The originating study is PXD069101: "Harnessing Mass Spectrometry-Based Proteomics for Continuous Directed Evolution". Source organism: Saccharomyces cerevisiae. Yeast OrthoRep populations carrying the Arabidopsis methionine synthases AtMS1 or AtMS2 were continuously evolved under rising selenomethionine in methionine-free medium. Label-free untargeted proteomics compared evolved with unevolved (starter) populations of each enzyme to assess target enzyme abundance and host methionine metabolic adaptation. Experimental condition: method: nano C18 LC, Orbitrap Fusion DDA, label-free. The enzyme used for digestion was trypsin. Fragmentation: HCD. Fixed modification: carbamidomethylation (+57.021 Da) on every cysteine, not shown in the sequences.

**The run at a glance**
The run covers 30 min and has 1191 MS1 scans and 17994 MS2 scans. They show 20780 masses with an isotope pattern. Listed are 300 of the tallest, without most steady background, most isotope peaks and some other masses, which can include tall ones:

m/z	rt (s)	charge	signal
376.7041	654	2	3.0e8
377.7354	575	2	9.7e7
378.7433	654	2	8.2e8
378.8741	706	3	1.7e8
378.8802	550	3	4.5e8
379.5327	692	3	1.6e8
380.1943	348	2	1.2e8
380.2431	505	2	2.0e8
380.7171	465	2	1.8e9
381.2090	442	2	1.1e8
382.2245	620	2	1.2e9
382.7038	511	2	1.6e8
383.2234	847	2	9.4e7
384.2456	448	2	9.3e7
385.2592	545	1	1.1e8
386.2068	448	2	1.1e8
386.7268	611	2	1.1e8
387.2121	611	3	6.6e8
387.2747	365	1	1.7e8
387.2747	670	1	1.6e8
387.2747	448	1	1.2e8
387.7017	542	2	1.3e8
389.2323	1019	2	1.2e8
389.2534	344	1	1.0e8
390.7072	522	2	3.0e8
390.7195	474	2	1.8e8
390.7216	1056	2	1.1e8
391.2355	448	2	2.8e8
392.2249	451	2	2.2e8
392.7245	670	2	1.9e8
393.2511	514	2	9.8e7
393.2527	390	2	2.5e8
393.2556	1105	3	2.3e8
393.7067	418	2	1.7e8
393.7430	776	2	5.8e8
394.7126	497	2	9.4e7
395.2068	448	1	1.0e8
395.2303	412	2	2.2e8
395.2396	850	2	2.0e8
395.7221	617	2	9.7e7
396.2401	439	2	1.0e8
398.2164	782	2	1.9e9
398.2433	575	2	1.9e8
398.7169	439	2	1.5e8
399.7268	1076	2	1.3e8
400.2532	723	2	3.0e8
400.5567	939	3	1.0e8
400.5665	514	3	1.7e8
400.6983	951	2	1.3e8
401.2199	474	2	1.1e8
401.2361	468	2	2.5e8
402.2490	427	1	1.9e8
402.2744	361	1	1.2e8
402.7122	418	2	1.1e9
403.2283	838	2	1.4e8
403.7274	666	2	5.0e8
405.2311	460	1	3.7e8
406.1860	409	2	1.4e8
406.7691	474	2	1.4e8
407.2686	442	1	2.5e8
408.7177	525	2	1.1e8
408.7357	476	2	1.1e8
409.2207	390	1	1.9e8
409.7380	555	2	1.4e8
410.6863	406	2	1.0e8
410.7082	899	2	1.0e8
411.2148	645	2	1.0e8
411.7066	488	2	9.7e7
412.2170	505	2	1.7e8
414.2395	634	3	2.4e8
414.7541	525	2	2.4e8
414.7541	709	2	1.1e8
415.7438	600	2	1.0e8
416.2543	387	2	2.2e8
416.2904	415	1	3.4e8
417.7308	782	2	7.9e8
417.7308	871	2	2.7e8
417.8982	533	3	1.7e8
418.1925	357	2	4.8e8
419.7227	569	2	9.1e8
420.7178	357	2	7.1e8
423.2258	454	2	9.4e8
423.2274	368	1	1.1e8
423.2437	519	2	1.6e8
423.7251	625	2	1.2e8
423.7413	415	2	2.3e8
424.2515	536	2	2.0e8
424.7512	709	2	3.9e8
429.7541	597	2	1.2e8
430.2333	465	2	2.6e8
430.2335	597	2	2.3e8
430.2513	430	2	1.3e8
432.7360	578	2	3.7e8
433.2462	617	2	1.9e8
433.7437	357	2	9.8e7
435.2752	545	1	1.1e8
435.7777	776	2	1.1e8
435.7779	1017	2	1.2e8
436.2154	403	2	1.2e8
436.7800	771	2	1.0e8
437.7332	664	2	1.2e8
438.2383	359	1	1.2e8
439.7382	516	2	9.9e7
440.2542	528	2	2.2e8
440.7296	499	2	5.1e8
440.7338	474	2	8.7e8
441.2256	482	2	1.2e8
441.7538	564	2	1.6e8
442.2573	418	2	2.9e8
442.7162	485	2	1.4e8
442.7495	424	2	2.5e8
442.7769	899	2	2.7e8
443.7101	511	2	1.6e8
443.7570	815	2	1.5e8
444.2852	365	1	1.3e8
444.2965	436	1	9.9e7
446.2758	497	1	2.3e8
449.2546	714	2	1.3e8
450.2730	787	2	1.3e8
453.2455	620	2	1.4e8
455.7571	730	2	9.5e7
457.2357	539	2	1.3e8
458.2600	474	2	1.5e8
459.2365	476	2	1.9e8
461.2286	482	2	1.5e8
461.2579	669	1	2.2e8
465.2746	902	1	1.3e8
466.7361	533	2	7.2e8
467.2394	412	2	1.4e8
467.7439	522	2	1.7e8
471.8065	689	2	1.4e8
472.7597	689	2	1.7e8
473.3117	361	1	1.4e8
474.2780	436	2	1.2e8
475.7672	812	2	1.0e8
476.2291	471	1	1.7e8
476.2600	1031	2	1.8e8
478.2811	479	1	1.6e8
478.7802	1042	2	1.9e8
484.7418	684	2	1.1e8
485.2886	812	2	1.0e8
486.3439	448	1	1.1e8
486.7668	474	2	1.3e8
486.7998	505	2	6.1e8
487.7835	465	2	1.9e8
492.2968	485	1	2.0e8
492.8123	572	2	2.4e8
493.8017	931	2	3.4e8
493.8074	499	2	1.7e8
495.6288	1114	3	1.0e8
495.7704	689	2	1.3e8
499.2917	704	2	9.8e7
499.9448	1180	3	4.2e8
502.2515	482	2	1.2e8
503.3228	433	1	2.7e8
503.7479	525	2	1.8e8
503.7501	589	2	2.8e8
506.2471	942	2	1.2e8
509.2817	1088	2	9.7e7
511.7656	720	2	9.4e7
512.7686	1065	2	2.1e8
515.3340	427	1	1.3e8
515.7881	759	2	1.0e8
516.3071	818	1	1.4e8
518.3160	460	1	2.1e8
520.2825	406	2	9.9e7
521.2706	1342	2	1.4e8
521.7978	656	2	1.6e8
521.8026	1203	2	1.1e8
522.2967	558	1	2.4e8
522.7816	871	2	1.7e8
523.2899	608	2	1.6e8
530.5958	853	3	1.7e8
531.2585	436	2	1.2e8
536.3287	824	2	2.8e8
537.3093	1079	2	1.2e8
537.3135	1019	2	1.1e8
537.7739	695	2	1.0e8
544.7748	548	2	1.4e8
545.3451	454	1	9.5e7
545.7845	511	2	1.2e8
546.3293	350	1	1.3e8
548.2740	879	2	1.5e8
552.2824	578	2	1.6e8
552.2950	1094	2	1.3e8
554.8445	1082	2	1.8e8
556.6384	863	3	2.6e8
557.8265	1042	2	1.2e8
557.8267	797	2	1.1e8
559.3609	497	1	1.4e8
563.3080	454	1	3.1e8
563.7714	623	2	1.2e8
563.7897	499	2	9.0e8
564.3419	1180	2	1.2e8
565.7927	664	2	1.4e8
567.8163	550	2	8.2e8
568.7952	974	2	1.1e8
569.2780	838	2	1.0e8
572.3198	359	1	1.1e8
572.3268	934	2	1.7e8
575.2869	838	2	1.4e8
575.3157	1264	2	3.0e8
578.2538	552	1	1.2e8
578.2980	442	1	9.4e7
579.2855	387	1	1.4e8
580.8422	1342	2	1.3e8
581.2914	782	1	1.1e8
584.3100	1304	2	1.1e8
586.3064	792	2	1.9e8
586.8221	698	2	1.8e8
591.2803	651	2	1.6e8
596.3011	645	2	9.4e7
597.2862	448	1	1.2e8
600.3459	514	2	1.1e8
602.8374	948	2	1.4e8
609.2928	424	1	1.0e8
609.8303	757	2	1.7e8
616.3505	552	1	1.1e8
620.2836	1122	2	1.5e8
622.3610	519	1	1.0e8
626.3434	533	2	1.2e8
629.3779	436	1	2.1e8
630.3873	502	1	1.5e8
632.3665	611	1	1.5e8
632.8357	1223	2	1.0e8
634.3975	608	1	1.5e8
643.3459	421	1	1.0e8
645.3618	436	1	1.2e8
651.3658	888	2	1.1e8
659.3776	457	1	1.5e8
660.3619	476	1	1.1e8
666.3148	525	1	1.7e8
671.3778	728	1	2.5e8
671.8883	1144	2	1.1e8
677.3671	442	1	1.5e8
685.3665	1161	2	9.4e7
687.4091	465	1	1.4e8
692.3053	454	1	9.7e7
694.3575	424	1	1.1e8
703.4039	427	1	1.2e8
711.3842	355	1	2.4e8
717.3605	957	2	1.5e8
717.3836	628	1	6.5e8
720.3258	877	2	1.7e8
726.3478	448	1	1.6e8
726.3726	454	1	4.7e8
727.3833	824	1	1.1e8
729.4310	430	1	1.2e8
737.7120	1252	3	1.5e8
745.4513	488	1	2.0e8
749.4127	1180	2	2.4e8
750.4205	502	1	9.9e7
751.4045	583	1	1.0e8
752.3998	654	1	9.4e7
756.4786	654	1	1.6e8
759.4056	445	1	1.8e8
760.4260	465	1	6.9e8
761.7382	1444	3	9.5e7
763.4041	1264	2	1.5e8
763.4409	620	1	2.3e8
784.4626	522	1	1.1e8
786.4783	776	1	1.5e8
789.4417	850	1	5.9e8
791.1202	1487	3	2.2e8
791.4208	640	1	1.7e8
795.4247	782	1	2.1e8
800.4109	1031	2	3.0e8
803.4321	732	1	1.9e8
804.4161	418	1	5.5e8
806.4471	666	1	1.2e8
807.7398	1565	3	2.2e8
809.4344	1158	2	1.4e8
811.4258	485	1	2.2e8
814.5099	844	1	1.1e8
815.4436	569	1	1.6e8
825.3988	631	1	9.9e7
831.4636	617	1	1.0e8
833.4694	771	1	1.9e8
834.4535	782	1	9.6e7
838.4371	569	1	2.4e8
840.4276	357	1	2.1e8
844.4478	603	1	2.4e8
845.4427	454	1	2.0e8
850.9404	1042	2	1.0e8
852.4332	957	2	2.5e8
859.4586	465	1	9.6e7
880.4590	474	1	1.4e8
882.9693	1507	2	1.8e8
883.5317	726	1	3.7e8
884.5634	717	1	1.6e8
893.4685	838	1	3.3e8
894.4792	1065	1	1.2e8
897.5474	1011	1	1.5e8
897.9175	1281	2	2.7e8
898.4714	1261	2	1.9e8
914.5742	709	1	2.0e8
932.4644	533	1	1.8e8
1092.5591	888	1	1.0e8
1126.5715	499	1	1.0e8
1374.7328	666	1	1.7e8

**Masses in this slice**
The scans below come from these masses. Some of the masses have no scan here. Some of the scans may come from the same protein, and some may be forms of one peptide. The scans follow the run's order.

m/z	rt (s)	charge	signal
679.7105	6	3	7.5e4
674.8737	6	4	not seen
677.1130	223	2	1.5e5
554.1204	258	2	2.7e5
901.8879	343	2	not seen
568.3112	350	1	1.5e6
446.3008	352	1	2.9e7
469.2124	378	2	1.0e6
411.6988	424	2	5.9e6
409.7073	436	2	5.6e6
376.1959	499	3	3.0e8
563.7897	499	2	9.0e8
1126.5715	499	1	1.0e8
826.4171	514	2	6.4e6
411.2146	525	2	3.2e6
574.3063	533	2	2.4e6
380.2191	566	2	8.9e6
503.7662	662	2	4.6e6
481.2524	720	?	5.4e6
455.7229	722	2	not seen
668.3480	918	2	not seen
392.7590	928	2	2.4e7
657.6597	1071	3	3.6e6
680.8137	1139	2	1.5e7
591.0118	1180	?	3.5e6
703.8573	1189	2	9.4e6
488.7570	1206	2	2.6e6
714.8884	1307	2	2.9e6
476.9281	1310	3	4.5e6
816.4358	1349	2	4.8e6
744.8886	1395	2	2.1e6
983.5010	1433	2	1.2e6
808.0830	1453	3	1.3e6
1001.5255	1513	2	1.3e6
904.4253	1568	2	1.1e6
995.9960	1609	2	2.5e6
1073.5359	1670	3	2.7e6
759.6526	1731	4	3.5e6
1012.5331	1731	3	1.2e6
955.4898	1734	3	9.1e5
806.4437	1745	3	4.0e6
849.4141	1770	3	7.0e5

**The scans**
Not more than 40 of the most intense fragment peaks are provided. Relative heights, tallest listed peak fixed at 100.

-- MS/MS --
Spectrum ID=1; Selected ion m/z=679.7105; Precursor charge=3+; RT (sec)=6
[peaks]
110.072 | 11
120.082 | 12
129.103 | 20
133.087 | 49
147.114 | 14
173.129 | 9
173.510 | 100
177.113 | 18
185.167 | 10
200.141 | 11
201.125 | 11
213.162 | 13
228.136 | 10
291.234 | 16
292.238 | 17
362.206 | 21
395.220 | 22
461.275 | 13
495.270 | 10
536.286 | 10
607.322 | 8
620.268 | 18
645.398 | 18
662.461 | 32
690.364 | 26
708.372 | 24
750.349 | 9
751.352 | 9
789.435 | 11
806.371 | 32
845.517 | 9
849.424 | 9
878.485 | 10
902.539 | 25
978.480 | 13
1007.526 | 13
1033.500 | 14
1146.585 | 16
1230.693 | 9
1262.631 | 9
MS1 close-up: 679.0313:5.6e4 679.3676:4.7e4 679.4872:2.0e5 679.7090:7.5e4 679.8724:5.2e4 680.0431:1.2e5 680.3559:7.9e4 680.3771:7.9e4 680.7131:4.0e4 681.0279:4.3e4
Assigned peaks:
mz,ion
110.072,immonium H
129.103,y1-H2O
147.114,y1
362.206,y3
395.220,b8-H2O 2+
461.275,y4
536.286,b5
607.322,b6
645.398,y6
690.364,b7-H2O
708.372,b7
789.435,b8-H2O
845.517,y8
878.485,b9
902.539,y9
1007.526,b10
Likeliest peptide: HLDVAATVAEQGSIALVSQK [99%]

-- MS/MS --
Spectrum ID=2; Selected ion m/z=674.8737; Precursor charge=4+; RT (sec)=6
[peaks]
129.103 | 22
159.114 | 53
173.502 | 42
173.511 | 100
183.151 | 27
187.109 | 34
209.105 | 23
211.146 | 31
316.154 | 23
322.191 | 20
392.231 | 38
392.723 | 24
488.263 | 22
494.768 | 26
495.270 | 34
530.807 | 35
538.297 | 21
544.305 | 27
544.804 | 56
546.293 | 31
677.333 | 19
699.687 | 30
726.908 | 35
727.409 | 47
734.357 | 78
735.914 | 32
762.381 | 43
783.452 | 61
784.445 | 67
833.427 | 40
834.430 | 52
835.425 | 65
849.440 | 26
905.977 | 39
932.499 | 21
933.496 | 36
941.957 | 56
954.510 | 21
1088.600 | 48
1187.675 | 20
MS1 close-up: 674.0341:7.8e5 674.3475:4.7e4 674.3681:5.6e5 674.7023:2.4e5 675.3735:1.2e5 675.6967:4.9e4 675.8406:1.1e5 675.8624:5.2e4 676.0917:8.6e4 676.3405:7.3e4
Assigned peaks:
mz,ion
209.105,b2
322.191,b3
392.723,y7 2+
726.908,b13-H2O 2+
727.409,b13-H2O 2+ 13C
735.914,b13 2+
783.452,b14-H2O 2+
784.445,y7
Likeliest peptide: AHLIELNQHSIITINSQPQVN(+0.98)GIR [25%]; alternatively AHLIELNQHSIITIN(+0.98)SQPQVNGIR [25%]; alternatively AHLIELNQHSIITINSQ(+0.98)PQVNGIR [5%]

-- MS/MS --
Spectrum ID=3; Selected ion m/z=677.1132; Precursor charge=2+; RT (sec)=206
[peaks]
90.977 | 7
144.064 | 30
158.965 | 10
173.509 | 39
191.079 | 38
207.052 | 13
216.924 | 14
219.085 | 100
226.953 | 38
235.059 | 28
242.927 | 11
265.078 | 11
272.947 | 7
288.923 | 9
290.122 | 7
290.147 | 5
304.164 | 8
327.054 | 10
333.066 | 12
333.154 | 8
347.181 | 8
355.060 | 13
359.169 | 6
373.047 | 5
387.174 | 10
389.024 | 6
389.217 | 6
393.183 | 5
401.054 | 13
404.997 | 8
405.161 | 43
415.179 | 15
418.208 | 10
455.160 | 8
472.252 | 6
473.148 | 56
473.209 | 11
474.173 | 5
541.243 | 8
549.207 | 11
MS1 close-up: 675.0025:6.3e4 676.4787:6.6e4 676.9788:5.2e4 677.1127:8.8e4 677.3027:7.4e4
Assigned peaks: no ion series assigned
Likeliest peptide: no reliable match

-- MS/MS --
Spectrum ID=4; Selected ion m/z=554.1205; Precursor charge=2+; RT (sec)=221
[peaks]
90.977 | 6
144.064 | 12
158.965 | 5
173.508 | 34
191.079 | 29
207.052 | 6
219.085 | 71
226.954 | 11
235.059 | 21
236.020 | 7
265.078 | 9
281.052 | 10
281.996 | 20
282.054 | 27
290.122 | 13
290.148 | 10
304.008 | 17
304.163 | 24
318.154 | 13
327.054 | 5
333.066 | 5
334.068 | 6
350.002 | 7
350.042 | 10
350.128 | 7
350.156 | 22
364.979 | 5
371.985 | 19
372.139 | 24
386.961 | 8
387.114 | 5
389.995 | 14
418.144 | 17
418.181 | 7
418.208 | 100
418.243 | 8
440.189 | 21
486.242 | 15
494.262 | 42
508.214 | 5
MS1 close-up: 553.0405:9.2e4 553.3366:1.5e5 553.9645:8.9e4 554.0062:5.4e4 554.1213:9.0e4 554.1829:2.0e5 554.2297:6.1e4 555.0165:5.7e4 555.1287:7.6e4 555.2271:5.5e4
Assigned peaks: no ion series assigned
Likeliest peptide: unknown

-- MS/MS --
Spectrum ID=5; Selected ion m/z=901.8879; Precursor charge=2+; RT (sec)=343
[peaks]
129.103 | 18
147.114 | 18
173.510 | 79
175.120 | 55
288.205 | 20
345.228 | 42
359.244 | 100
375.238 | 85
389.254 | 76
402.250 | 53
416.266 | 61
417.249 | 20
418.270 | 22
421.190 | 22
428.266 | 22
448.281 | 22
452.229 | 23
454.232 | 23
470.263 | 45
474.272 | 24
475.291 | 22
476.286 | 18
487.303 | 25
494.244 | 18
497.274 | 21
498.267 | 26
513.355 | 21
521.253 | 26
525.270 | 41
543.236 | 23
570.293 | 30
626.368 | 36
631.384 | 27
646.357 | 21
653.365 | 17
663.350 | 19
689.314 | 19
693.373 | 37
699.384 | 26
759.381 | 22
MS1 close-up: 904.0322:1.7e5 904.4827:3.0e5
Assigned peaks: no ion series assigned
Likeliest peptide: not identified

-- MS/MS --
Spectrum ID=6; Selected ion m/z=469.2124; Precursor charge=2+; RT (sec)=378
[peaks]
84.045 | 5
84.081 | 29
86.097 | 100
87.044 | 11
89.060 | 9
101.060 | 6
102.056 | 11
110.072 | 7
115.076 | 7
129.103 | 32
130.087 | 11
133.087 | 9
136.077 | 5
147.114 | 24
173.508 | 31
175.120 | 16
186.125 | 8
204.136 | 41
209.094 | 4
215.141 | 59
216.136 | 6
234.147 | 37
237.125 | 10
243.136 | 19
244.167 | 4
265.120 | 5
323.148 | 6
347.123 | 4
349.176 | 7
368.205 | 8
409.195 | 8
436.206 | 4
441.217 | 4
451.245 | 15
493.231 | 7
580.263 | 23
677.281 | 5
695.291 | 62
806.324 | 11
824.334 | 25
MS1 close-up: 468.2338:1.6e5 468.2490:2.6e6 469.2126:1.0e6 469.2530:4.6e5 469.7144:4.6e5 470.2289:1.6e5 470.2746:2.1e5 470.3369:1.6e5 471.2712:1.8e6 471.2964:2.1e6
Assigned peaks:
mz,ion
84.045,immonium E-H2O
84.081,immonium K-NH3
86.097,immonium L/I
102.056,immonium E
129.103,y1-H2O
130.087,y1-NH3
147.114,y1
215.141,a2
216.136,y2-H2O
234.147,y2
243.136,b2
347.123,internal-DSGS
349.176,y3
436.206,y4
493.231,y5
580.263,y6
677.281,y7-H2O
695.291,y7
806.324,y8-H2O
824.334,y8
Likeliest peptide: LEDSGSDSK [99%]

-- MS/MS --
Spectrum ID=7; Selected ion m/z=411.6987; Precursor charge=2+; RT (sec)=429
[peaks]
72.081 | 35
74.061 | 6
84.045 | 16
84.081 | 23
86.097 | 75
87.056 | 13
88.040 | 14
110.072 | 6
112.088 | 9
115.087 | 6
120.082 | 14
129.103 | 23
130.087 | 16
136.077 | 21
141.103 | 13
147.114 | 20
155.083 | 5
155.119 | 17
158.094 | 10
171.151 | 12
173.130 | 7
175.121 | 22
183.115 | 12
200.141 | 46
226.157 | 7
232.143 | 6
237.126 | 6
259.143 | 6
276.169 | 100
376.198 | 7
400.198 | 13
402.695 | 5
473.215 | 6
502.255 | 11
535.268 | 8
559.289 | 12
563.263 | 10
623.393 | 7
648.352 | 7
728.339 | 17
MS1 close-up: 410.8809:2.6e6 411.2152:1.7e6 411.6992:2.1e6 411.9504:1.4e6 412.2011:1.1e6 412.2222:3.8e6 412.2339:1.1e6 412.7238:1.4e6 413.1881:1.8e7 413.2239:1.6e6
Assigned peaks:
mz,ion
84.045,immonium Q-NH3
87.056,immonium N
112.088,immonium R-NH3
120.082,immonium F
158.094,a2
175.121,y1
376.198,y4
402.695,parent-H2O 2+
473.215,y5-NH3
Likeliest peptide: QGFNGGSR [75%]

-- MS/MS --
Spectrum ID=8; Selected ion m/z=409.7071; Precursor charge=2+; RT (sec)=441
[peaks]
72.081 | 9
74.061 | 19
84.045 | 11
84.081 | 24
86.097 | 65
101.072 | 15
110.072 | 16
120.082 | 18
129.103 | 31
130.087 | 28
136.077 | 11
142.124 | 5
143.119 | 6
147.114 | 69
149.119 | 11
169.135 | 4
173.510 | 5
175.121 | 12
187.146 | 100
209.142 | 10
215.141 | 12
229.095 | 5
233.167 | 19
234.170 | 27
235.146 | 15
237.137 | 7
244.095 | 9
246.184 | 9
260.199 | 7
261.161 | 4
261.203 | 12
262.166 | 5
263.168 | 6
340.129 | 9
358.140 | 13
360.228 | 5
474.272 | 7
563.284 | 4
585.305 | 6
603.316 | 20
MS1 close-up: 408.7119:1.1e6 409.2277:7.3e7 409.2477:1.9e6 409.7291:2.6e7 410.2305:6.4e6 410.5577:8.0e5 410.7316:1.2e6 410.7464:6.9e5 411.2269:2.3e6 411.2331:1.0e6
Assigned peaks:
mz,ion
72.081,immonium V
84.045,immonium Q-NH3
84.081,immonium K-NH3
101.072,immonium Q
129.103,y1-H2O
130.087,y1-NH3
147.114,y1
246.184,y2
360.228,y3
585.305,y5-H2O
603.316,y5
Likeliest peptide: SQQDNVK [90%]

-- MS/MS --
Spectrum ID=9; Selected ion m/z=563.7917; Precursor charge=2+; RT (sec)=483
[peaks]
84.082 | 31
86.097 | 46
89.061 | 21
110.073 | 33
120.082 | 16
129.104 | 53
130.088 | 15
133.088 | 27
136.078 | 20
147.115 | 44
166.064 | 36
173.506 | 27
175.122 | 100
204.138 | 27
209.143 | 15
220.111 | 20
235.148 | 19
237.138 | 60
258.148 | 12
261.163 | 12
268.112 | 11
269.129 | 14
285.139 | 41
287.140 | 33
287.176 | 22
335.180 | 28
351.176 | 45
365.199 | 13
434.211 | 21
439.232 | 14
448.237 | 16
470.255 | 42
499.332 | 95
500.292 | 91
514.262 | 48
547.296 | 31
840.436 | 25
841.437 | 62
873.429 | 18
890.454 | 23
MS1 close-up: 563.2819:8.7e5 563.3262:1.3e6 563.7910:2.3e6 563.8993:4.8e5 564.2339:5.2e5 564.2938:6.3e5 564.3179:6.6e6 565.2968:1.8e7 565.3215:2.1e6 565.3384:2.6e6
Assigned peaks:
mz,ion
84.082,immonium K-NH3
86.097,immonium L/I
110.073,immonium H
129.104,y1-H2O
130.088,y1-NH3
147.115,y1
204.138,y2
209.143,a2
237.138,b2
335.180,y3
365.199,b3
514.262,y9 2+
873.429,y8-NH3
890.454,y8
Likeliest peptide: VHQQIADMGK [99%]

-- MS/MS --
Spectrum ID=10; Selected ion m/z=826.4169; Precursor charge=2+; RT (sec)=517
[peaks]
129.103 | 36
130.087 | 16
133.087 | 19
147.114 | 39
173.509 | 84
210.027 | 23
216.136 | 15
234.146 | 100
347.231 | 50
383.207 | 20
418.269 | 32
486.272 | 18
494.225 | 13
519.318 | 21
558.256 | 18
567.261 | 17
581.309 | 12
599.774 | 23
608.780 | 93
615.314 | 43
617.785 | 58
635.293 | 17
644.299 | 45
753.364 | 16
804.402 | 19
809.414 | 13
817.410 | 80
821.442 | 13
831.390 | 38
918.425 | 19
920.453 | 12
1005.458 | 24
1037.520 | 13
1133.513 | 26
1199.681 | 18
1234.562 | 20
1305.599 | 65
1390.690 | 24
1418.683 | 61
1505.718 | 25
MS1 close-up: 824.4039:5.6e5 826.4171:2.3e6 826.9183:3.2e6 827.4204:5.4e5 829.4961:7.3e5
Assigned peaks:
mz,ion
129.103,y1-H2O
130.087,y1-NH3
147.114,y1
216.136,y2-H2O
234.146,y2
347.231,y3
418.269,y4
486.272,b4
494.225,b9-H2O 2+
519.318,y5
558.256,b10-H2O 2+
567.261,b10 2+
608.780,b11-H2O 2+
615.314,b5
617.785,b11 2+
644.299,b12-H2O 2+
753.364,b14 2+
817.410,parent-H2O 2+
821.442,y8
831.390,b7
918.425,b8
1005.458,b9
1037.520,y10
1133.513,b10
1234.562,b11
1305.599,b12
1390.690,a13
1418.683,b13
1505.718,b14
Likeliest peptide: RETVESESSQTALSK [99%]

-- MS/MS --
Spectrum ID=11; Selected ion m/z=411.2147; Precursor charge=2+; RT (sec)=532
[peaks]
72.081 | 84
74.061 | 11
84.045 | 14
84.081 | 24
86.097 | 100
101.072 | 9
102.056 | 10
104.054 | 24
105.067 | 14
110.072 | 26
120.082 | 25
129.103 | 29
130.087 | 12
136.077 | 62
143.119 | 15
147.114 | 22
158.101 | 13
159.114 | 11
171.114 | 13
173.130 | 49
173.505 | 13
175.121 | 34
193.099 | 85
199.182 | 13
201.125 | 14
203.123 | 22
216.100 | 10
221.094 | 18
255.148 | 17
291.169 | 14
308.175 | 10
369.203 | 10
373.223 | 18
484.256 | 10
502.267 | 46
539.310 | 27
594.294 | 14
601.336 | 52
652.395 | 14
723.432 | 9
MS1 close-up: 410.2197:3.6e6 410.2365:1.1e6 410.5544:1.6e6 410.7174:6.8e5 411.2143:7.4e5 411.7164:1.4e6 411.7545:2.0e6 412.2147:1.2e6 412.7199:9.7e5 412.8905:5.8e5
Assigned peaks:
mz,ion
72.081,immonium V
74.061,immonium T
84.045,immonium E-H2O
102.056,immonium E
136.077,immonium Y
175.121,y1
193.099,a2
221.094,b2
255.148,y2-NH3
373.223,y3
484.256,y4-H2O
502.267,y4
601.336,y5
Likeliest peptide: GYVETPR [95%]

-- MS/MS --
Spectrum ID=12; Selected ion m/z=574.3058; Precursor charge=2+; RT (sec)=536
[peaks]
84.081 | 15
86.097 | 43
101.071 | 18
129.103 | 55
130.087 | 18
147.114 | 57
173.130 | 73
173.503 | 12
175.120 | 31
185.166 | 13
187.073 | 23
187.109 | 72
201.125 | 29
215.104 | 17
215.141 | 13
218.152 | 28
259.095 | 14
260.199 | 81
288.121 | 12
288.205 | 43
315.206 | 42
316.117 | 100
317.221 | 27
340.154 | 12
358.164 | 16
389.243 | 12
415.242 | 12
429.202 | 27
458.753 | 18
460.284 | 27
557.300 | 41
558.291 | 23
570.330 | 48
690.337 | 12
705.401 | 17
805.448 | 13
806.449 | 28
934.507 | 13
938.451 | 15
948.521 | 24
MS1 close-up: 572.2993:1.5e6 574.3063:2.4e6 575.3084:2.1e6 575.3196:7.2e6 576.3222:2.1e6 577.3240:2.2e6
Assigned peaks:
mz,ion
84.081,immonium K-NH3
86.097,immonium L/I
101.071,immonium Q
129.103,y1-H2O
130.087,y1-NH3
147.114,y1
187.109,a2
215.104,b2
260.199,y2
317.221,y3
805.448,y8
Likeliest peptide: DVQTTTANGIK [99%]

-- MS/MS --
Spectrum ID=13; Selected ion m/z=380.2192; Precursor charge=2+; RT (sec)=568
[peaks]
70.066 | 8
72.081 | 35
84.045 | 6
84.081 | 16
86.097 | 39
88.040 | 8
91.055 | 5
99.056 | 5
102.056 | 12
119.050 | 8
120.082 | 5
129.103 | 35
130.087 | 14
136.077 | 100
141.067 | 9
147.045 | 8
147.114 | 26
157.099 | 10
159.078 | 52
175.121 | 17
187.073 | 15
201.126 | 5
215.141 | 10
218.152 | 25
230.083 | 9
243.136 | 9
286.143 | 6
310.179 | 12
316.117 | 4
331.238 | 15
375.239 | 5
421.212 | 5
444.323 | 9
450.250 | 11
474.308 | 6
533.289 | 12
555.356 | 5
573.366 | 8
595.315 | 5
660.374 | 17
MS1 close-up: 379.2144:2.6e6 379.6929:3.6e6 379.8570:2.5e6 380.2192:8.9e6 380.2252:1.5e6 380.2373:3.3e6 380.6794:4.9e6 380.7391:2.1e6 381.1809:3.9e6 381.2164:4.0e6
Assigned peaks:
mz,ion
84.045,immonium E-H2O
84.081,immonium K-NH3
86.097,immonium L/I
88.040,a1
102.056,immonium E
129.103,y1-H2O
130.087,y1-NH3
147.114,y1
159.078,a2
187.073,b2
201.126,y2-NH3
218.152,y2
316.117,b3
331.238,y3
444.323,y4
555.356,y5-H2O
573.366,y5
595.315,b6-H2O
Likeliest peptide: DAEILAK [98%]

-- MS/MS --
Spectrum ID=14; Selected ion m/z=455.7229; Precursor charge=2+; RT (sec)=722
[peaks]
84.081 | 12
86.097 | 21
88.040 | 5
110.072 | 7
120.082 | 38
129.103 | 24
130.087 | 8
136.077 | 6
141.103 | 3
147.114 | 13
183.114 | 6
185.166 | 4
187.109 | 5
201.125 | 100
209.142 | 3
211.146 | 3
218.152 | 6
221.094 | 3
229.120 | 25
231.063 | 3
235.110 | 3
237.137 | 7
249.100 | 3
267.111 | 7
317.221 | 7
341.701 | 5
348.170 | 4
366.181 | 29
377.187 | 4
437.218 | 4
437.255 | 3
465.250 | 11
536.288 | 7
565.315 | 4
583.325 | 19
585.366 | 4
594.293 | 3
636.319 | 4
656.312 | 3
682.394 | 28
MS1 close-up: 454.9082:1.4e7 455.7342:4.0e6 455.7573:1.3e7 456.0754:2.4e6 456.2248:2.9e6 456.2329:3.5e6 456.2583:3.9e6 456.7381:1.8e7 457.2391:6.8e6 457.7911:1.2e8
Assigned peaks:
mz,ion
84.081,immonium K-NH3
129.103,y1-H2O
130.087,y1-NH3
136.077,immonium Y
147.114,y1
187.109,y2-NH3
201.125,a2
229.120,b2
Likeliest peptide: VEEYWGK [80%]

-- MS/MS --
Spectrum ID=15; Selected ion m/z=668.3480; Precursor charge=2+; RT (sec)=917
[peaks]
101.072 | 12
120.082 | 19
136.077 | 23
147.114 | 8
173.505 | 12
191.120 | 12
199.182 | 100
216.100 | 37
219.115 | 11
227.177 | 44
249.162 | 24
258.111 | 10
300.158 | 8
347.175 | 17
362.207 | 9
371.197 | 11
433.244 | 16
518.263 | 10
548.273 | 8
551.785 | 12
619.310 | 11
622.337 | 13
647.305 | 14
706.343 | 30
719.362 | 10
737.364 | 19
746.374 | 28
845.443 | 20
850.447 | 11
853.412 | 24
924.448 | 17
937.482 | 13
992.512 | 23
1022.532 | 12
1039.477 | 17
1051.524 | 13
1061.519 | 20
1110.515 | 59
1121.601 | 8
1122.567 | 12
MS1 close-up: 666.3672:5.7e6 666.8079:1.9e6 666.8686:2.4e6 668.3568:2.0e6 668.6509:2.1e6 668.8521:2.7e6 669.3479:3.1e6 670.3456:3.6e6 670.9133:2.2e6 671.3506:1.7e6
Assigned peaks:
mz,ion
101.072,immonium Q
120.082,immonium F
136.077,immonium Y
216.100,b2
551.785,y10-H2O 2+
Likeliest peptide: SQVSAALFYHGR [45%]; alternatively NTSHQVGLSHQK [5%]

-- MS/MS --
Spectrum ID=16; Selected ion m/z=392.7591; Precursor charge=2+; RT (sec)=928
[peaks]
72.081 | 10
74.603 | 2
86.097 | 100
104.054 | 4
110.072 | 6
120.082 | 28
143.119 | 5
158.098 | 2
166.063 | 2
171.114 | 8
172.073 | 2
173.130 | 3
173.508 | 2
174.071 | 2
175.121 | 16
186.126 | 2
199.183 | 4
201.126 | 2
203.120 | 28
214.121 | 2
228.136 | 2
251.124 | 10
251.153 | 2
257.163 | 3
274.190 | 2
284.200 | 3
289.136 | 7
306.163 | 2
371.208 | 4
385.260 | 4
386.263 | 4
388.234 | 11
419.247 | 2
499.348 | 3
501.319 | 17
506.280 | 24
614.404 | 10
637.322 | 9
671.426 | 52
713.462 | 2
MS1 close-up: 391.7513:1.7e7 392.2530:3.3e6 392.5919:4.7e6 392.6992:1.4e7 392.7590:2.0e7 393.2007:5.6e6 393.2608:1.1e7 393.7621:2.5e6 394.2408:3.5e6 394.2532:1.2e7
Assigned peaks:
mz,ion
72.081,immonium V
86.097,immonium L/I
143.119,a2
171.114,b2
175.121,y1
186.126,internal-NV-CO
214.121,internal-NV
228.136,internal-IN
257.163,y2-NH3
274.190,y2
284.200,b3
371.208,y3-NH3
388.234,y3
501.319,y4
614.404,y5
671.426,y6
Likeliest peptide: IGLINVR [99%]

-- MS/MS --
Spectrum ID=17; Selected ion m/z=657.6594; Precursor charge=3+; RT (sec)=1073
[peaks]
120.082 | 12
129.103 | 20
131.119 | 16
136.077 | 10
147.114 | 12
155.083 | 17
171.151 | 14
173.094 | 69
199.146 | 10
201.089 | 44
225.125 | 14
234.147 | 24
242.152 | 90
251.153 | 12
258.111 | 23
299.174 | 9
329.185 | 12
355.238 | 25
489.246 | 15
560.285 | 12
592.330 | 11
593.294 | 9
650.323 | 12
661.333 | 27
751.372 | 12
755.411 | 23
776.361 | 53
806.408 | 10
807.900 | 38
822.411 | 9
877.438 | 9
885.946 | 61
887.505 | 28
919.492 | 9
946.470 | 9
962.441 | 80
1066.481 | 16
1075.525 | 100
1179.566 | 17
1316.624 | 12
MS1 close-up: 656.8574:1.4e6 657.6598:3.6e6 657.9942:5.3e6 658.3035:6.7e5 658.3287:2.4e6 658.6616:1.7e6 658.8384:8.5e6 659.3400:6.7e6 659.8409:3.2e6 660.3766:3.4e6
Assigned peaks:
mz,ion
129.103,y1-H2O
147.114,y1
173.094,a2
201.089,b2
234.147,y2
258.111,b3
299.174,internal-ANL
650.323,y6
661.333,b13 2+
751.372,y7
807.900,y15 2+
822.411,y8
877.438,y17-NH3 2+
885.946,y17 2+
1066.481,y10
1179.566,y11
1316.624,y12
Likeliest peptide: AEGVANLHLDEATGEMVSK [99%]

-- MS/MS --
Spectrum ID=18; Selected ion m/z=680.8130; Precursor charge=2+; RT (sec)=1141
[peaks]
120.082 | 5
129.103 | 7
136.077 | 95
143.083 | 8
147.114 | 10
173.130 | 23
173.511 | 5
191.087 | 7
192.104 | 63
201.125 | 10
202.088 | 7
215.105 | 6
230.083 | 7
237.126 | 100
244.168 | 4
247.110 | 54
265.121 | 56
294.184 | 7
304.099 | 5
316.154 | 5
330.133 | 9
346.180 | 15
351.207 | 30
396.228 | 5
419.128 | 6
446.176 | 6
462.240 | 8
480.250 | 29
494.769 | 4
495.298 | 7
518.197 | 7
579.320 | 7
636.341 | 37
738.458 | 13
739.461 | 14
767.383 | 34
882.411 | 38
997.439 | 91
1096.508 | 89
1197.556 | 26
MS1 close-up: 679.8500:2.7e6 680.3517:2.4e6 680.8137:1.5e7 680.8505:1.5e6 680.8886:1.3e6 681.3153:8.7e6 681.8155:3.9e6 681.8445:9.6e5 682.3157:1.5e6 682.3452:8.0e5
Assigned peaks:
mz,ion
120.082,immonium F
129.103,y1-H2O
136.077,immonium Y
147.114,y1
173.130,internal-TV-CO
201.125,internal-TV
215.105,internal-VD
237.126,a2
247.110,b2-H2O
265.121,b2
294.184,y2
304.099,internal-DMG
316.154,internal-TVD
330.133,internal-VDD
346.180,b3-H2O
351.207,y3
419.128,internal-DDMG
462.240,y4-H2O
480.250,y4
579.320,y5
636.341,y6
767.383,y7
882.411,y8
997.439,y9
1096.508,y10
1197.556,y11
Likeliest peptide: YTVDDMGVEGFK [99%]

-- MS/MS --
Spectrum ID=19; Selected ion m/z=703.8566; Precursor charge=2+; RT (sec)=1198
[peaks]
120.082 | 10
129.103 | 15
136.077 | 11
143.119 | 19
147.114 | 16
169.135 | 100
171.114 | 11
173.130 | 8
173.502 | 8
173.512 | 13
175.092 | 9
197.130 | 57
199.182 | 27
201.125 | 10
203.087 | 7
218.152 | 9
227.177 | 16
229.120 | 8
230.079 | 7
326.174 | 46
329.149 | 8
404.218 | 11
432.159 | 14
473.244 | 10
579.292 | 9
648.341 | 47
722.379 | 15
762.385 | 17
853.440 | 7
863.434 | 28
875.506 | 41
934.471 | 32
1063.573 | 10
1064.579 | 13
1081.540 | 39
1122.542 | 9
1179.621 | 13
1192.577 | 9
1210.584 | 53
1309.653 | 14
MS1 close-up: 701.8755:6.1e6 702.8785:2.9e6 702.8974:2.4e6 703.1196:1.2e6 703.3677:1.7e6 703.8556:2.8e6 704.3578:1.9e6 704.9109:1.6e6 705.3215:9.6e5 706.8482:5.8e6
Assigned peaks:
mz,ion
120.082,immonium F
129.103,y1-H2O
147.114,y1
169.135,a2
197.130,b2
201.125,y2-NH3
218.152,y2
229.120,internal-VE
326.174,b3
404.218,y4
473.244,b4
648.341,y6
762.385,y7
863.434,y8
934.471,y9
1081.540,y10
1192.577,y11-H2O
1210.584,y11
1309.653,y12
Likeliest peptide: PVEFATNPFGEAK [99%]

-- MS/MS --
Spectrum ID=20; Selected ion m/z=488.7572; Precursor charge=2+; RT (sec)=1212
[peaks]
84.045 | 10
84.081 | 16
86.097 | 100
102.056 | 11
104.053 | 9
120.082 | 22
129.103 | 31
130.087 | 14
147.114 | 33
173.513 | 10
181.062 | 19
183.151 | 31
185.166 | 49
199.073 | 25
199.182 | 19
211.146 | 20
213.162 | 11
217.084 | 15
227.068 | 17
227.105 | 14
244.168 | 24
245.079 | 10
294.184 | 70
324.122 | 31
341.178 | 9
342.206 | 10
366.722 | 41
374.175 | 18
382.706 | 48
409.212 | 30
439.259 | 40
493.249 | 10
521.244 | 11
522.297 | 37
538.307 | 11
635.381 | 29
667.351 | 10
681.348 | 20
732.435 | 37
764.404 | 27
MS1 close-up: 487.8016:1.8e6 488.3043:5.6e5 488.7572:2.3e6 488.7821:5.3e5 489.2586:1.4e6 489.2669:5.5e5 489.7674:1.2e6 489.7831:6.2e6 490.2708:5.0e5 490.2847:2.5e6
Assigned peaks:
mz,ion
84.045,immonium E-H2O
84.081,immonium K-NH3
86.097,immonium L/I
102.056,a1
120.082,immonium F
129.103,y1-H2O
130.087,y1-NH3
147.114,y1
183.151,internal-PL-CO
211.146,internal-PL
217.084,a2
227.068,b2-H2O
245.079,b2
294.184,y2
324.122,b3-H2O
342.206,internal-LLD
366.722,y6 2+
409.212,y3
439.259,internal-DPLL
522.297,y4
635.381,y5
732.435,y6
Likeliest peptide: EDPLLDFK [99%]

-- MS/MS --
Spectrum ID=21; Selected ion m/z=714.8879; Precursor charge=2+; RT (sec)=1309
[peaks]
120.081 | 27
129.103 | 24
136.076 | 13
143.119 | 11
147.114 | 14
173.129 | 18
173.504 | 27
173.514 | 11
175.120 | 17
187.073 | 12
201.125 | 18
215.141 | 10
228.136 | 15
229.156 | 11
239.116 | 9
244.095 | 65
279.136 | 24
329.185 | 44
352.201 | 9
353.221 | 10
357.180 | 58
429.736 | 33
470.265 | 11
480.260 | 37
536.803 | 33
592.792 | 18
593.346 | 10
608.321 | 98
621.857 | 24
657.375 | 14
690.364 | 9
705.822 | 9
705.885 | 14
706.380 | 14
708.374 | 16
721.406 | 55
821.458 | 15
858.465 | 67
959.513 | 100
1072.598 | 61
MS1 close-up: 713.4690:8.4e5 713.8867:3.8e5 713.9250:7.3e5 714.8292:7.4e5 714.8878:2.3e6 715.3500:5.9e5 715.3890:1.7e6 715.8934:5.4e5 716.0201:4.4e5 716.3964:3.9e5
Assigned peaks:
mz,ion
120.081,immonium F
175.120,y1
187.073,b2
215.141,internal-IT
239.116,internal-TH
244.095,b3
329.185,a4
352.201,y7-H2O 2+
357.180,b4
429.736,y8 2+
470.265,b5
480.260,y4
536.803,y10 2+
593.346,y11 2+
608.321,y6
621.857,y12 2+
657.375,y13 2+
690.364,b7-H2O
705.885,parent-H2O 2+
706.380,parent-NH3 2+
708.374,b7
721.406,y7
821.458,b8
858.465,y8
959.513,y9
1072.598,y10
Likeliest peptide: DAGIITHIGAAFSR [99%]

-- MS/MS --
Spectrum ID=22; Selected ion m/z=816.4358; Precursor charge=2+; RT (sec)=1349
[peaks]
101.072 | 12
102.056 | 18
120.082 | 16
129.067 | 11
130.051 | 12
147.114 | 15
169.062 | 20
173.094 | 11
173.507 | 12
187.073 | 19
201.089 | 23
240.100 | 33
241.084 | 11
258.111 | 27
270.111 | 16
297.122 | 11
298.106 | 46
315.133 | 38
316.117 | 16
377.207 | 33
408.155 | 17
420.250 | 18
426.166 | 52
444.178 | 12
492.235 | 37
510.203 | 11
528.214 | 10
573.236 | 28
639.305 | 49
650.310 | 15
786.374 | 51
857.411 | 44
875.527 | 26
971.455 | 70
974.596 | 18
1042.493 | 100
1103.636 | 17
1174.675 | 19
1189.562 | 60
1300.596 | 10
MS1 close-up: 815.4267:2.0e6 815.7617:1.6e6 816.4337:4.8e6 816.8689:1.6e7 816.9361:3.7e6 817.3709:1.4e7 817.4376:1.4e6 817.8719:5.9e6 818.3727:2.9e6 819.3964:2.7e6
Assigned peaks:
mz,ion
101.072,immonium Q
102.056,immonium E
147.114,y1
173.094,a2
201.089,b2
420.250,y4
875.527,y8
974.596,y9
1103.636,y10
1174.675,y11
Likeliest peptide: AEEQAEVTQLISSVK [90%]

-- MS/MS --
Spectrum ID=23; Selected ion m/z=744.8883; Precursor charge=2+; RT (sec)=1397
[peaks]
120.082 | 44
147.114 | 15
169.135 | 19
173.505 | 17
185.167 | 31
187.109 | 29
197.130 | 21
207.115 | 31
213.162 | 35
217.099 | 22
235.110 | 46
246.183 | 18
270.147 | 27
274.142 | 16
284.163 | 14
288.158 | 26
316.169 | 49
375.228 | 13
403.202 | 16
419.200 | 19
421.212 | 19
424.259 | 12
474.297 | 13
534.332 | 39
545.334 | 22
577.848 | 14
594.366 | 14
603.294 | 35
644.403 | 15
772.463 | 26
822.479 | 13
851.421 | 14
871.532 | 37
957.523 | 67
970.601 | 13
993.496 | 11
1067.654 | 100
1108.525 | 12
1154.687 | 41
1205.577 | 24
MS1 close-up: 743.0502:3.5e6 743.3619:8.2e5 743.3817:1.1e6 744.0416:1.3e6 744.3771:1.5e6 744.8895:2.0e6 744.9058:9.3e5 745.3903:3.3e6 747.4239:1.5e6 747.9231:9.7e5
Assigned peaks:
mz,ion
120.082,immonium F
147.114,y1
185.167,a2
213.162,b2
375.228,y3
474.297,y4
603.294,y11 2+
851.421,y7
993.496,y9
1108.525,y10
1205.577,y11
Likeliest peptide: VIAPDAAFDDVLDK [99%]

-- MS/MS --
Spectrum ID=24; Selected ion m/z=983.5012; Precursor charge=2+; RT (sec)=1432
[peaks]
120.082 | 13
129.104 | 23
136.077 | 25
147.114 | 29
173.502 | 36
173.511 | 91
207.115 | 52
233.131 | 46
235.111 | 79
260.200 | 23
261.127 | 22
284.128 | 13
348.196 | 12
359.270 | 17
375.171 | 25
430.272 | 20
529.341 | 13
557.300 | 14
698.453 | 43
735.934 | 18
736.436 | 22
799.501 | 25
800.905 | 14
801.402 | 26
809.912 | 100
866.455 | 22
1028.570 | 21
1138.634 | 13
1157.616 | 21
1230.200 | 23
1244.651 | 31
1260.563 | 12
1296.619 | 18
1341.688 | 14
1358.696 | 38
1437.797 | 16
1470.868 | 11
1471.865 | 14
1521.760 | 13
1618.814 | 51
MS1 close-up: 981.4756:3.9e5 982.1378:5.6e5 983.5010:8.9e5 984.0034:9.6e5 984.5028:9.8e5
Assigned peaks:
mz,ion
129.104,y1-H2O
136.077,immonium Y
147.114,y1
207.115,a2
233.131,internal-PY-CO
235.111,b2
260.200,y2
261.127,internal-PY
348.196,b3
359.270,y3
375.171,internal-PYN
698.453,y6
799.501,y7
800.905,y14-H2O 2+
801.402,y14-NH3 2+
809.912,y14 2+
866.455,y15 2+
1028.570,y9
1157.616,y10
1244.651,y11
1358.696,y12
1521.760,y13
1618.814,y14
Likeliest peptide: AYLPYNSENDTPLEVLK [99%]

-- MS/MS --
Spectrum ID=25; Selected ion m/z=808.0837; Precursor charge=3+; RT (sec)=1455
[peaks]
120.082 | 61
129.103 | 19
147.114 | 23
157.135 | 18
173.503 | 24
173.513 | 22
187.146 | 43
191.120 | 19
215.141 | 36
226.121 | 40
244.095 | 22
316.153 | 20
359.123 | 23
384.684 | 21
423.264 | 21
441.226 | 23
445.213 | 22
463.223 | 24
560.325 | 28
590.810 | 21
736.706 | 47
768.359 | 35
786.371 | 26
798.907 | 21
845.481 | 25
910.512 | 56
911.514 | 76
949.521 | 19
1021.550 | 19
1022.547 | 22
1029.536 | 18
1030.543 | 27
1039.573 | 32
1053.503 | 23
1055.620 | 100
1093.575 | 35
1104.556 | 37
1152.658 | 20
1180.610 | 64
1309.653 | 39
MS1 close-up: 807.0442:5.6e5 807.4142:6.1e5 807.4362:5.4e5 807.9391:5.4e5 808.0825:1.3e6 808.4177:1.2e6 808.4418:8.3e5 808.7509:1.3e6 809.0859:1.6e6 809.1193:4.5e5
Assigned peaks:
mz,ion
120.082,immonium F
129.103,y1-H2O
147.114,y1
187.146,a2
215.141,b2
423.264,y3
560.325,y4
590.810,y10 2+
736.706,y20 3+
949.521,y7
1093.575,y9
1104.556,y20 2+
1180.610,y10
1309.653,y11
Likeliest peptide: LTPQSATEATLESGSFEIHYLK [90%]

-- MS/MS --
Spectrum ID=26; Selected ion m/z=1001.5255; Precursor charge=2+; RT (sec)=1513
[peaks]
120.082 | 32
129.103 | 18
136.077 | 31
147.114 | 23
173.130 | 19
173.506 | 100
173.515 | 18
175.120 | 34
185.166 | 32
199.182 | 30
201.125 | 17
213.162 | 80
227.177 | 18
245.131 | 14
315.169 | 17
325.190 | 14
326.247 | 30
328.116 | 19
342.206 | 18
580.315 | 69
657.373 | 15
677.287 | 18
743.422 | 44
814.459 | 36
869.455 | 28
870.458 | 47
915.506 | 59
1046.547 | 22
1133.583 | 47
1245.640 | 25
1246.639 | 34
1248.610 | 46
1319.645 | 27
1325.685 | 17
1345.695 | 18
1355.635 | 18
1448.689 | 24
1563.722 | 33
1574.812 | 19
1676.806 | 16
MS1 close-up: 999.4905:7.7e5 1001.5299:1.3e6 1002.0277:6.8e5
Assigned peaks:
mz,ion
175.120,y1
185.166,a2
199.182,internal-IL-CO
213.162,b2
227.177,internal-IL
326.247,b3
342.206,internal-ILD
743.422,y7
814.459,y8
915.506,y9
1046.547,y10
1133.583,y11
1248.610,y12
1319.645,y13
1448.689,y14
1563.722,y15
1676.806,y16
Likeliest peptide: IVILDEADSMTAGAQQALR [99%]

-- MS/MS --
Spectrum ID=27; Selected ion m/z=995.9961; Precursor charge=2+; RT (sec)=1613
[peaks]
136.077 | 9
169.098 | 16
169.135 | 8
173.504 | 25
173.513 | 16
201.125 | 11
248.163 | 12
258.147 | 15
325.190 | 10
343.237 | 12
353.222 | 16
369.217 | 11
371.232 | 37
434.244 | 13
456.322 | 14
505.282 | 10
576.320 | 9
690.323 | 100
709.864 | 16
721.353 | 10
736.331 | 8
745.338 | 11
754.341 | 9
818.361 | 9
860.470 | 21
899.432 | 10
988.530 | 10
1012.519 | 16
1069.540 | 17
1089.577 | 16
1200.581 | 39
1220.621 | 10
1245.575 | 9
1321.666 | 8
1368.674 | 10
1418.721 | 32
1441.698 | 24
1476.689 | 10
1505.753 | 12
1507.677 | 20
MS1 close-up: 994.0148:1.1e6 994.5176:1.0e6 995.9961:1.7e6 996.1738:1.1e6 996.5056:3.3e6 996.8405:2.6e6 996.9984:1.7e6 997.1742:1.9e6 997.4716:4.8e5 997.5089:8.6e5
Assigned peaks:
mz,ion
248.163,y2
369.217,internal-PALS
434.244,y3
505.282,y4
576.320,y5
709.864,y13 2+
860.470,y8
988.530,y9
1089.577,y10
1220.621,y11
1321.666,y12
1418.721,y13
1505.753,y14
Likeliest peptide: GM(+15.99)PALSPTMTQGNLAAWTK [95%]

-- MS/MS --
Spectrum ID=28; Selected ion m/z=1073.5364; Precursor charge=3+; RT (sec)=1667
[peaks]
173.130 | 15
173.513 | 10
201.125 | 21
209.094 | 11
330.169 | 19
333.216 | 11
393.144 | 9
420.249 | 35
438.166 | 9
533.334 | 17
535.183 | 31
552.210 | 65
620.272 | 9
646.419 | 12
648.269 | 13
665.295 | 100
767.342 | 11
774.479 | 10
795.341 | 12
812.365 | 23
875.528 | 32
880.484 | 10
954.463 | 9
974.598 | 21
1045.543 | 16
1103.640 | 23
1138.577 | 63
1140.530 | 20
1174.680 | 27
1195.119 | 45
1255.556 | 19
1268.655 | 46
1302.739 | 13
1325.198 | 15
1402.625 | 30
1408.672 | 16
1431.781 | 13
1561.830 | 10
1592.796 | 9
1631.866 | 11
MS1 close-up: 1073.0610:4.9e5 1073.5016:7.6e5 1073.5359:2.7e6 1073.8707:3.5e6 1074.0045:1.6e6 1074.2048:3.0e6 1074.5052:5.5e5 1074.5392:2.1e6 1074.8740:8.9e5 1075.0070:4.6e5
Against scan 22, the neutral mass is about 1586.73 Da heavier. Recurring here: scan 22's y4, y8, y9, y10 and y11.
Assigned peaks:
mz,ion
173.130,internal-VT-CO
201.125,internal-VT
209.094,b2-H2O
330.169,internal-EVT
333.216,y3
420.249,y4
438.166,b4-H2O
533.334,y5
552.210,b5-H2O
646.419,y6
665.295,b6-H2O
774.479,y7
812.365,b7-H2O
875.528,y8
880.484,y16 2+
974.598,y9
1045.543,y19 2+
1103.640,y10
1138.577,y21 2+
1174.680,y11
1195.119,y22 2+
1268.655,y23 2+
1302.739,y12
1325.198,y24 2+
1431.781,y13
1631.866,y15
Likeliest peptide: EPDNNLFLGESNEKAEEQAEVTQLISSVK [99%]

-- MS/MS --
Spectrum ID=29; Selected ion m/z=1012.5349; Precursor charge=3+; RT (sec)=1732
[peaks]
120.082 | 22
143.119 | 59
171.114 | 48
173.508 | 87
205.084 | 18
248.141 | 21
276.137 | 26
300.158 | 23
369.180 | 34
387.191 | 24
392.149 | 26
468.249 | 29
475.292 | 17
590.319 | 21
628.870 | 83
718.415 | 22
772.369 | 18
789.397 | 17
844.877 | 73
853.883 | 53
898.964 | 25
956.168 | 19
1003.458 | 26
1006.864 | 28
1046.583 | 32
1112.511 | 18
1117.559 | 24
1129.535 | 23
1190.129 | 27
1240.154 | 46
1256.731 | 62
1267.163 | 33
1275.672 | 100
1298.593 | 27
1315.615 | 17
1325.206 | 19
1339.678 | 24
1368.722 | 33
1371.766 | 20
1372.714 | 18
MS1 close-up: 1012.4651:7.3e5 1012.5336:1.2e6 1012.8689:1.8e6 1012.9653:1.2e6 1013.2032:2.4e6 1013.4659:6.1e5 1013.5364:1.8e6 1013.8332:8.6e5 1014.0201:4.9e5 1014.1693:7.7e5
Assigned peaks:
mz,ion
143.119,a2
171.114,b2
300.158,b3
369.180,b4-H2O
387.191,b4
468.249,b5-H2O
475.292,y4
590.319,y5
628.870,y11 2+
718.415,y6
1006.864,parent-NH3 3+
1046.583,y9
1240.154,y22 2+
1256.731,y11
1267.163,y23-NH3 2+
1275.672,y23 2+
1325.206,y24 2+
1368.722,y25 2+
1371.766,y12
Likeliest peptide: GLESVATDATHLLNNQDPLNTIKDQLSK [90%]

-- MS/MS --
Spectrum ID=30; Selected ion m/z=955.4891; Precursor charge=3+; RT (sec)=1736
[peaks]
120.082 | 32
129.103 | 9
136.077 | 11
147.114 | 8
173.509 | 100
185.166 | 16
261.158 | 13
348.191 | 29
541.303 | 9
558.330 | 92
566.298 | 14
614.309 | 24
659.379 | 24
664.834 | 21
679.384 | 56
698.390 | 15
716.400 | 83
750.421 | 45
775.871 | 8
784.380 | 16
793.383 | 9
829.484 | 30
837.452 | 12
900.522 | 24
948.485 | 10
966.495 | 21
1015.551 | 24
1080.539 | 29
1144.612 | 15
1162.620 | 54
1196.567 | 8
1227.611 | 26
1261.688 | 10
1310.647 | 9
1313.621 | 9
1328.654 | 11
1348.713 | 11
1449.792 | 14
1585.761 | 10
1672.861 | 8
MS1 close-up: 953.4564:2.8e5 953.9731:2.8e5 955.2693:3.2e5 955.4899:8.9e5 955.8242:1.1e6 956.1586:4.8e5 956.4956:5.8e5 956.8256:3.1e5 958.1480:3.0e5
Assigned peaks:
mz,ion
120.082,immonium F
129.103,y1-H2O
147.114,y1
261.158,y2
348.191,y3
541.303,y5-NH3
558.330,y5
566.298,b5
614.309,b11 2+
659.379,y6
664.834,b12 2+
679.384,b6
698.390,y7-H2O
716.400,y7
750.421,b7
793.383,b15-H2O 2+
829.484,y8
837.452,b8
900.522,y9
948.485,b9-H2O
966.495,b9
1015.551,y10
1080.539,b10
1144.612,y11-H2O
1162.620,y11
1227.611,b11
1261.688,y12
1310.647,b12-H2O
1328.654,b12
1348.713,y13
1585.761,b15-H2O
Likeliest peptide: HSIDLIASENFTSTSVFDALGTPLSNK [99%]

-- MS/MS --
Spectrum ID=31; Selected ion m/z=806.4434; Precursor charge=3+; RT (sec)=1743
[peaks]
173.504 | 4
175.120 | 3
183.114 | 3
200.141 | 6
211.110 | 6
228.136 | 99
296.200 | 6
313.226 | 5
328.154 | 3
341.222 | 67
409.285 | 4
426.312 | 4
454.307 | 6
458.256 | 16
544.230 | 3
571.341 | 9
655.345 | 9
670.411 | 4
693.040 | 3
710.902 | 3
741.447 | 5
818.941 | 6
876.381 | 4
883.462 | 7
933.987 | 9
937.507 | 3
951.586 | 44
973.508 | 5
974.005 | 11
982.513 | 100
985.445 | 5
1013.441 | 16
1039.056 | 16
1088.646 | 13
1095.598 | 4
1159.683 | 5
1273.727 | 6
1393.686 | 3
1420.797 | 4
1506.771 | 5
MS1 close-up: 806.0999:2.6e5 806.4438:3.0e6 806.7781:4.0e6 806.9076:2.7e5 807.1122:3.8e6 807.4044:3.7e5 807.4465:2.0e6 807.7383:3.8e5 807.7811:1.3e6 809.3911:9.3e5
Assigned peaks:
mz,ion
175.120,y1
200.141,a2
211.110,b2-NH3
228.136,b2
313.226,a3
328.154,internal-PTE
341.222,b3
426.312,a4
454.307,b4
458.256,y3
544.230,internal-PTESE
571.341,y4
670.411,y5
693.040,y18 3+
710.902,y12 2+
741.447,y6
818.941,y14 2+
883.462,y15 2+
933.987,y16 2+
951.586,y8
973.508,y17-H2O 2+
974.005,y17-NH3 2+
982.513,y17 2+
1039.056,y18 2+
1088.646,y9
1095.598,y19 2+
1159.683,y10
1273.727,y11
1420.797,y12
Likeliest peptide: LNILPTESEFNAHPLAVLPWR [99%]

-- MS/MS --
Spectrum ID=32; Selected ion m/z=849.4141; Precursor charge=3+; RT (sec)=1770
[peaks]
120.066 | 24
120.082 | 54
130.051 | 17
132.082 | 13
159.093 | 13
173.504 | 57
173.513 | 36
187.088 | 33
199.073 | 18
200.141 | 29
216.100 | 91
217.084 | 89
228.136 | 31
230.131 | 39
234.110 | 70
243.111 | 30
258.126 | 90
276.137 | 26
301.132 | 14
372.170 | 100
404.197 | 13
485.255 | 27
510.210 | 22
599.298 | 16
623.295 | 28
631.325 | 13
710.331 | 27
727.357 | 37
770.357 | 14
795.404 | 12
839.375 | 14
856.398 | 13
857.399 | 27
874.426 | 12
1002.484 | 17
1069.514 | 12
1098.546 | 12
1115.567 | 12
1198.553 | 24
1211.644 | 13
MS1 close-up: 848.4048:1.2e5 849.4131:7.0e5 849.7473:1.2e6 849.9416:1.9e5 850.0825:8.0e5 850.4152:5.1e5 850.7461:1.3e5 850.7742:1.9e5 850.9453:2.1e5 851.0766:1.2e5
Assigned peaks:
mz,ion
120.066,y1
120.082,immonium F
159.093,immonium W
200.141,internal-NL-CO
216.100,y2-H2O
217.084,y2-NH3
228.136,internal-NL
230.131,a2
234.110,y2
243.111,internal-NQ
258.126,b2
276.137,internal-QF
301.132,internal-WN
372.170,b3
404.197,internal-QFQ
485.255,b4
599.298,b5
710.331,b6-NH3
727.357,b6
839.375,y8-NH3
856.398,y8
857.399,b7-NH3
874.426,b7
1002.484,b8
1098.546,b9-NH3
1115.567,b9
Likeliest peptide: AWNLNQFQIEADFIGHNSNINT [99%]

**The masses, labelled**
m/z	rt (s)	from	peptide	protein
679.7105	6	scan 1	HLDVAATVAEQGSIALVSQK	MET10
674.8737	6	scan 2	AHLIELNQHSIITINSQPQVN(+0.98)GIR (only a guess)	MET13, if the peptide is right
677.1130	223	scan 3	unknown	-
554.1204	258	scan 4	unknown	-
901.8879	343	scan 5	unknown	-
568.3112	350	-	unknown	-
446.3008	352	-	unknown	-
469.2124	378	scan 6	LEDSGSDSK	LAT1
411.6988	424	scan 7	QGFNGGSR (uncertain)	YNL208W, if the peptide is right
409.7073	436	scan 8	SQQDNVK	KRS1
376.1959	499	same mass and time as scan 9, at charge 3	VHQQIADMGK	MET5
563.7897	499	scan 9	VHQQIADMGK	MET5
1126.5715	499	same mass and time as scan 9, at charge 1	VHQQIADMGK	MET5
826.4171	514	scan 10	RETVESESSQTALSK	EFT1
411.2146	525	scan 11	GYVETPR	RPL3
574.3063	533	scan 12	DVQTTTANGIK	POR1
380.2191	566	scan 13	DAEILAK	HSP10
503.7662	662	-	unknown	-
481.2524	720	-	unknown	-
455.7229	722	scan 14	VEEYWGK (uncertain)	MET5, if the peptide is right
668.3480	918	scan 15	SQVSAALFYHGR (only a guess)	MET10, if the peptide is right
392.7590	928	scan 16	IGLINVR	MET10
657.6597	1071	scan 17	AEGVANLHLDEATGEMVSK	KRS1
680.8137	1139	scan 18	YTVDDMGVEGFK	MET5
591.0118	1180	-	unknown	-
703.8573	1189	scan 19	PVEFATNPFGEAK	MET10
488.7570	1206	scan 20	EDPLLDFK	HOM2
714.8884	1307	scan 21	DAGIITHIGAAFSR	MET10
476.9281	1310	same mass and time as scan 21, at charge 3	DAGIITHIGAAFSR	MET10
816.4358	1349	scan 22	AEEQAEVTQLISSVK	MET5
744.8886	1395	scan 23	VIAPDAAFDDVLDK	MET10
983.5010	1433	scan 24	AYLPYNSENDTPLEVLK	MET5
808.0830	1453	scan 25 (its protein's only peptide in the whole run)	LTPQSATEATLESGSFEIHYLK	SEC22 (rests on one peptide)
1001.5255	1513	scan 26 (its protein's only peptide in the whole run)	IVILDEADSMTAGAQQALR	RFC4 (rests on one peptide)
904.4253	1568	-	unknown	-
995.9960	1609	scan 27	GM(+15.99)PALSPTMTQGNLAAWTK	LAT1
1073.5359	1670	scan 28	EPDNNLFLGESNEKAEEQAEVTQLISSVK	MET5
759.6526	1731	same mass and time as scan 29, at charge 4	GLESVATDATHLLNNQDPLNTIKDQLSK	MET5
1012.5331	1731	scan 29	GLESVATDATHLLNNQDPLNTIKDQLSK	MET5
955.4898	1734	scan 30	HSIDLIASENFTSTSVFDALGTPLSNK	SHM2
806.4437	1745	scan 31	LNILPTESEFNAHPLAVLPWR	MET13
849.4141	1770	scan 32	AWNLNQFQIEADFIGHNSNINT	ASC1

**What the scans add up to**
- Scans 1, 16, 19, 21 and 23: 5 peptides of Sulfite reductase [NADPH] flavoprotein component (MET10, P39692). These scans cover residues 2-14, 216-229, 275-281, 450-469 and 941-954 of its 1035 residues. Scan 15 may belong here too.
- Scans 6 and 27: 2 peptides of Dihydrolipoyllysine-residue acetyltransferase component of pyruvate dehydrogenase complex, mitochondrial (LAT1, P12695). These scans cover residues 38-56 and 124-132 of its 482 residues.
- Scans 8 and 17: 2 peptides of Lysine--tRNA ligase, cytoplasmic (KRS1, P15180). These scans cover residues 2-8 and 11-29 of its 591 residues.
- Scans 9, 18, 22, 24, 28 and 29: 6 peptides of Sulfite reductase [NADPH] subunit beta (MET5, P47169). These scans cover residues 40-67, 313-341, 569-585, 997-1006 and 1170-1181 of its 1442 residues. Scan 14 may belong here too.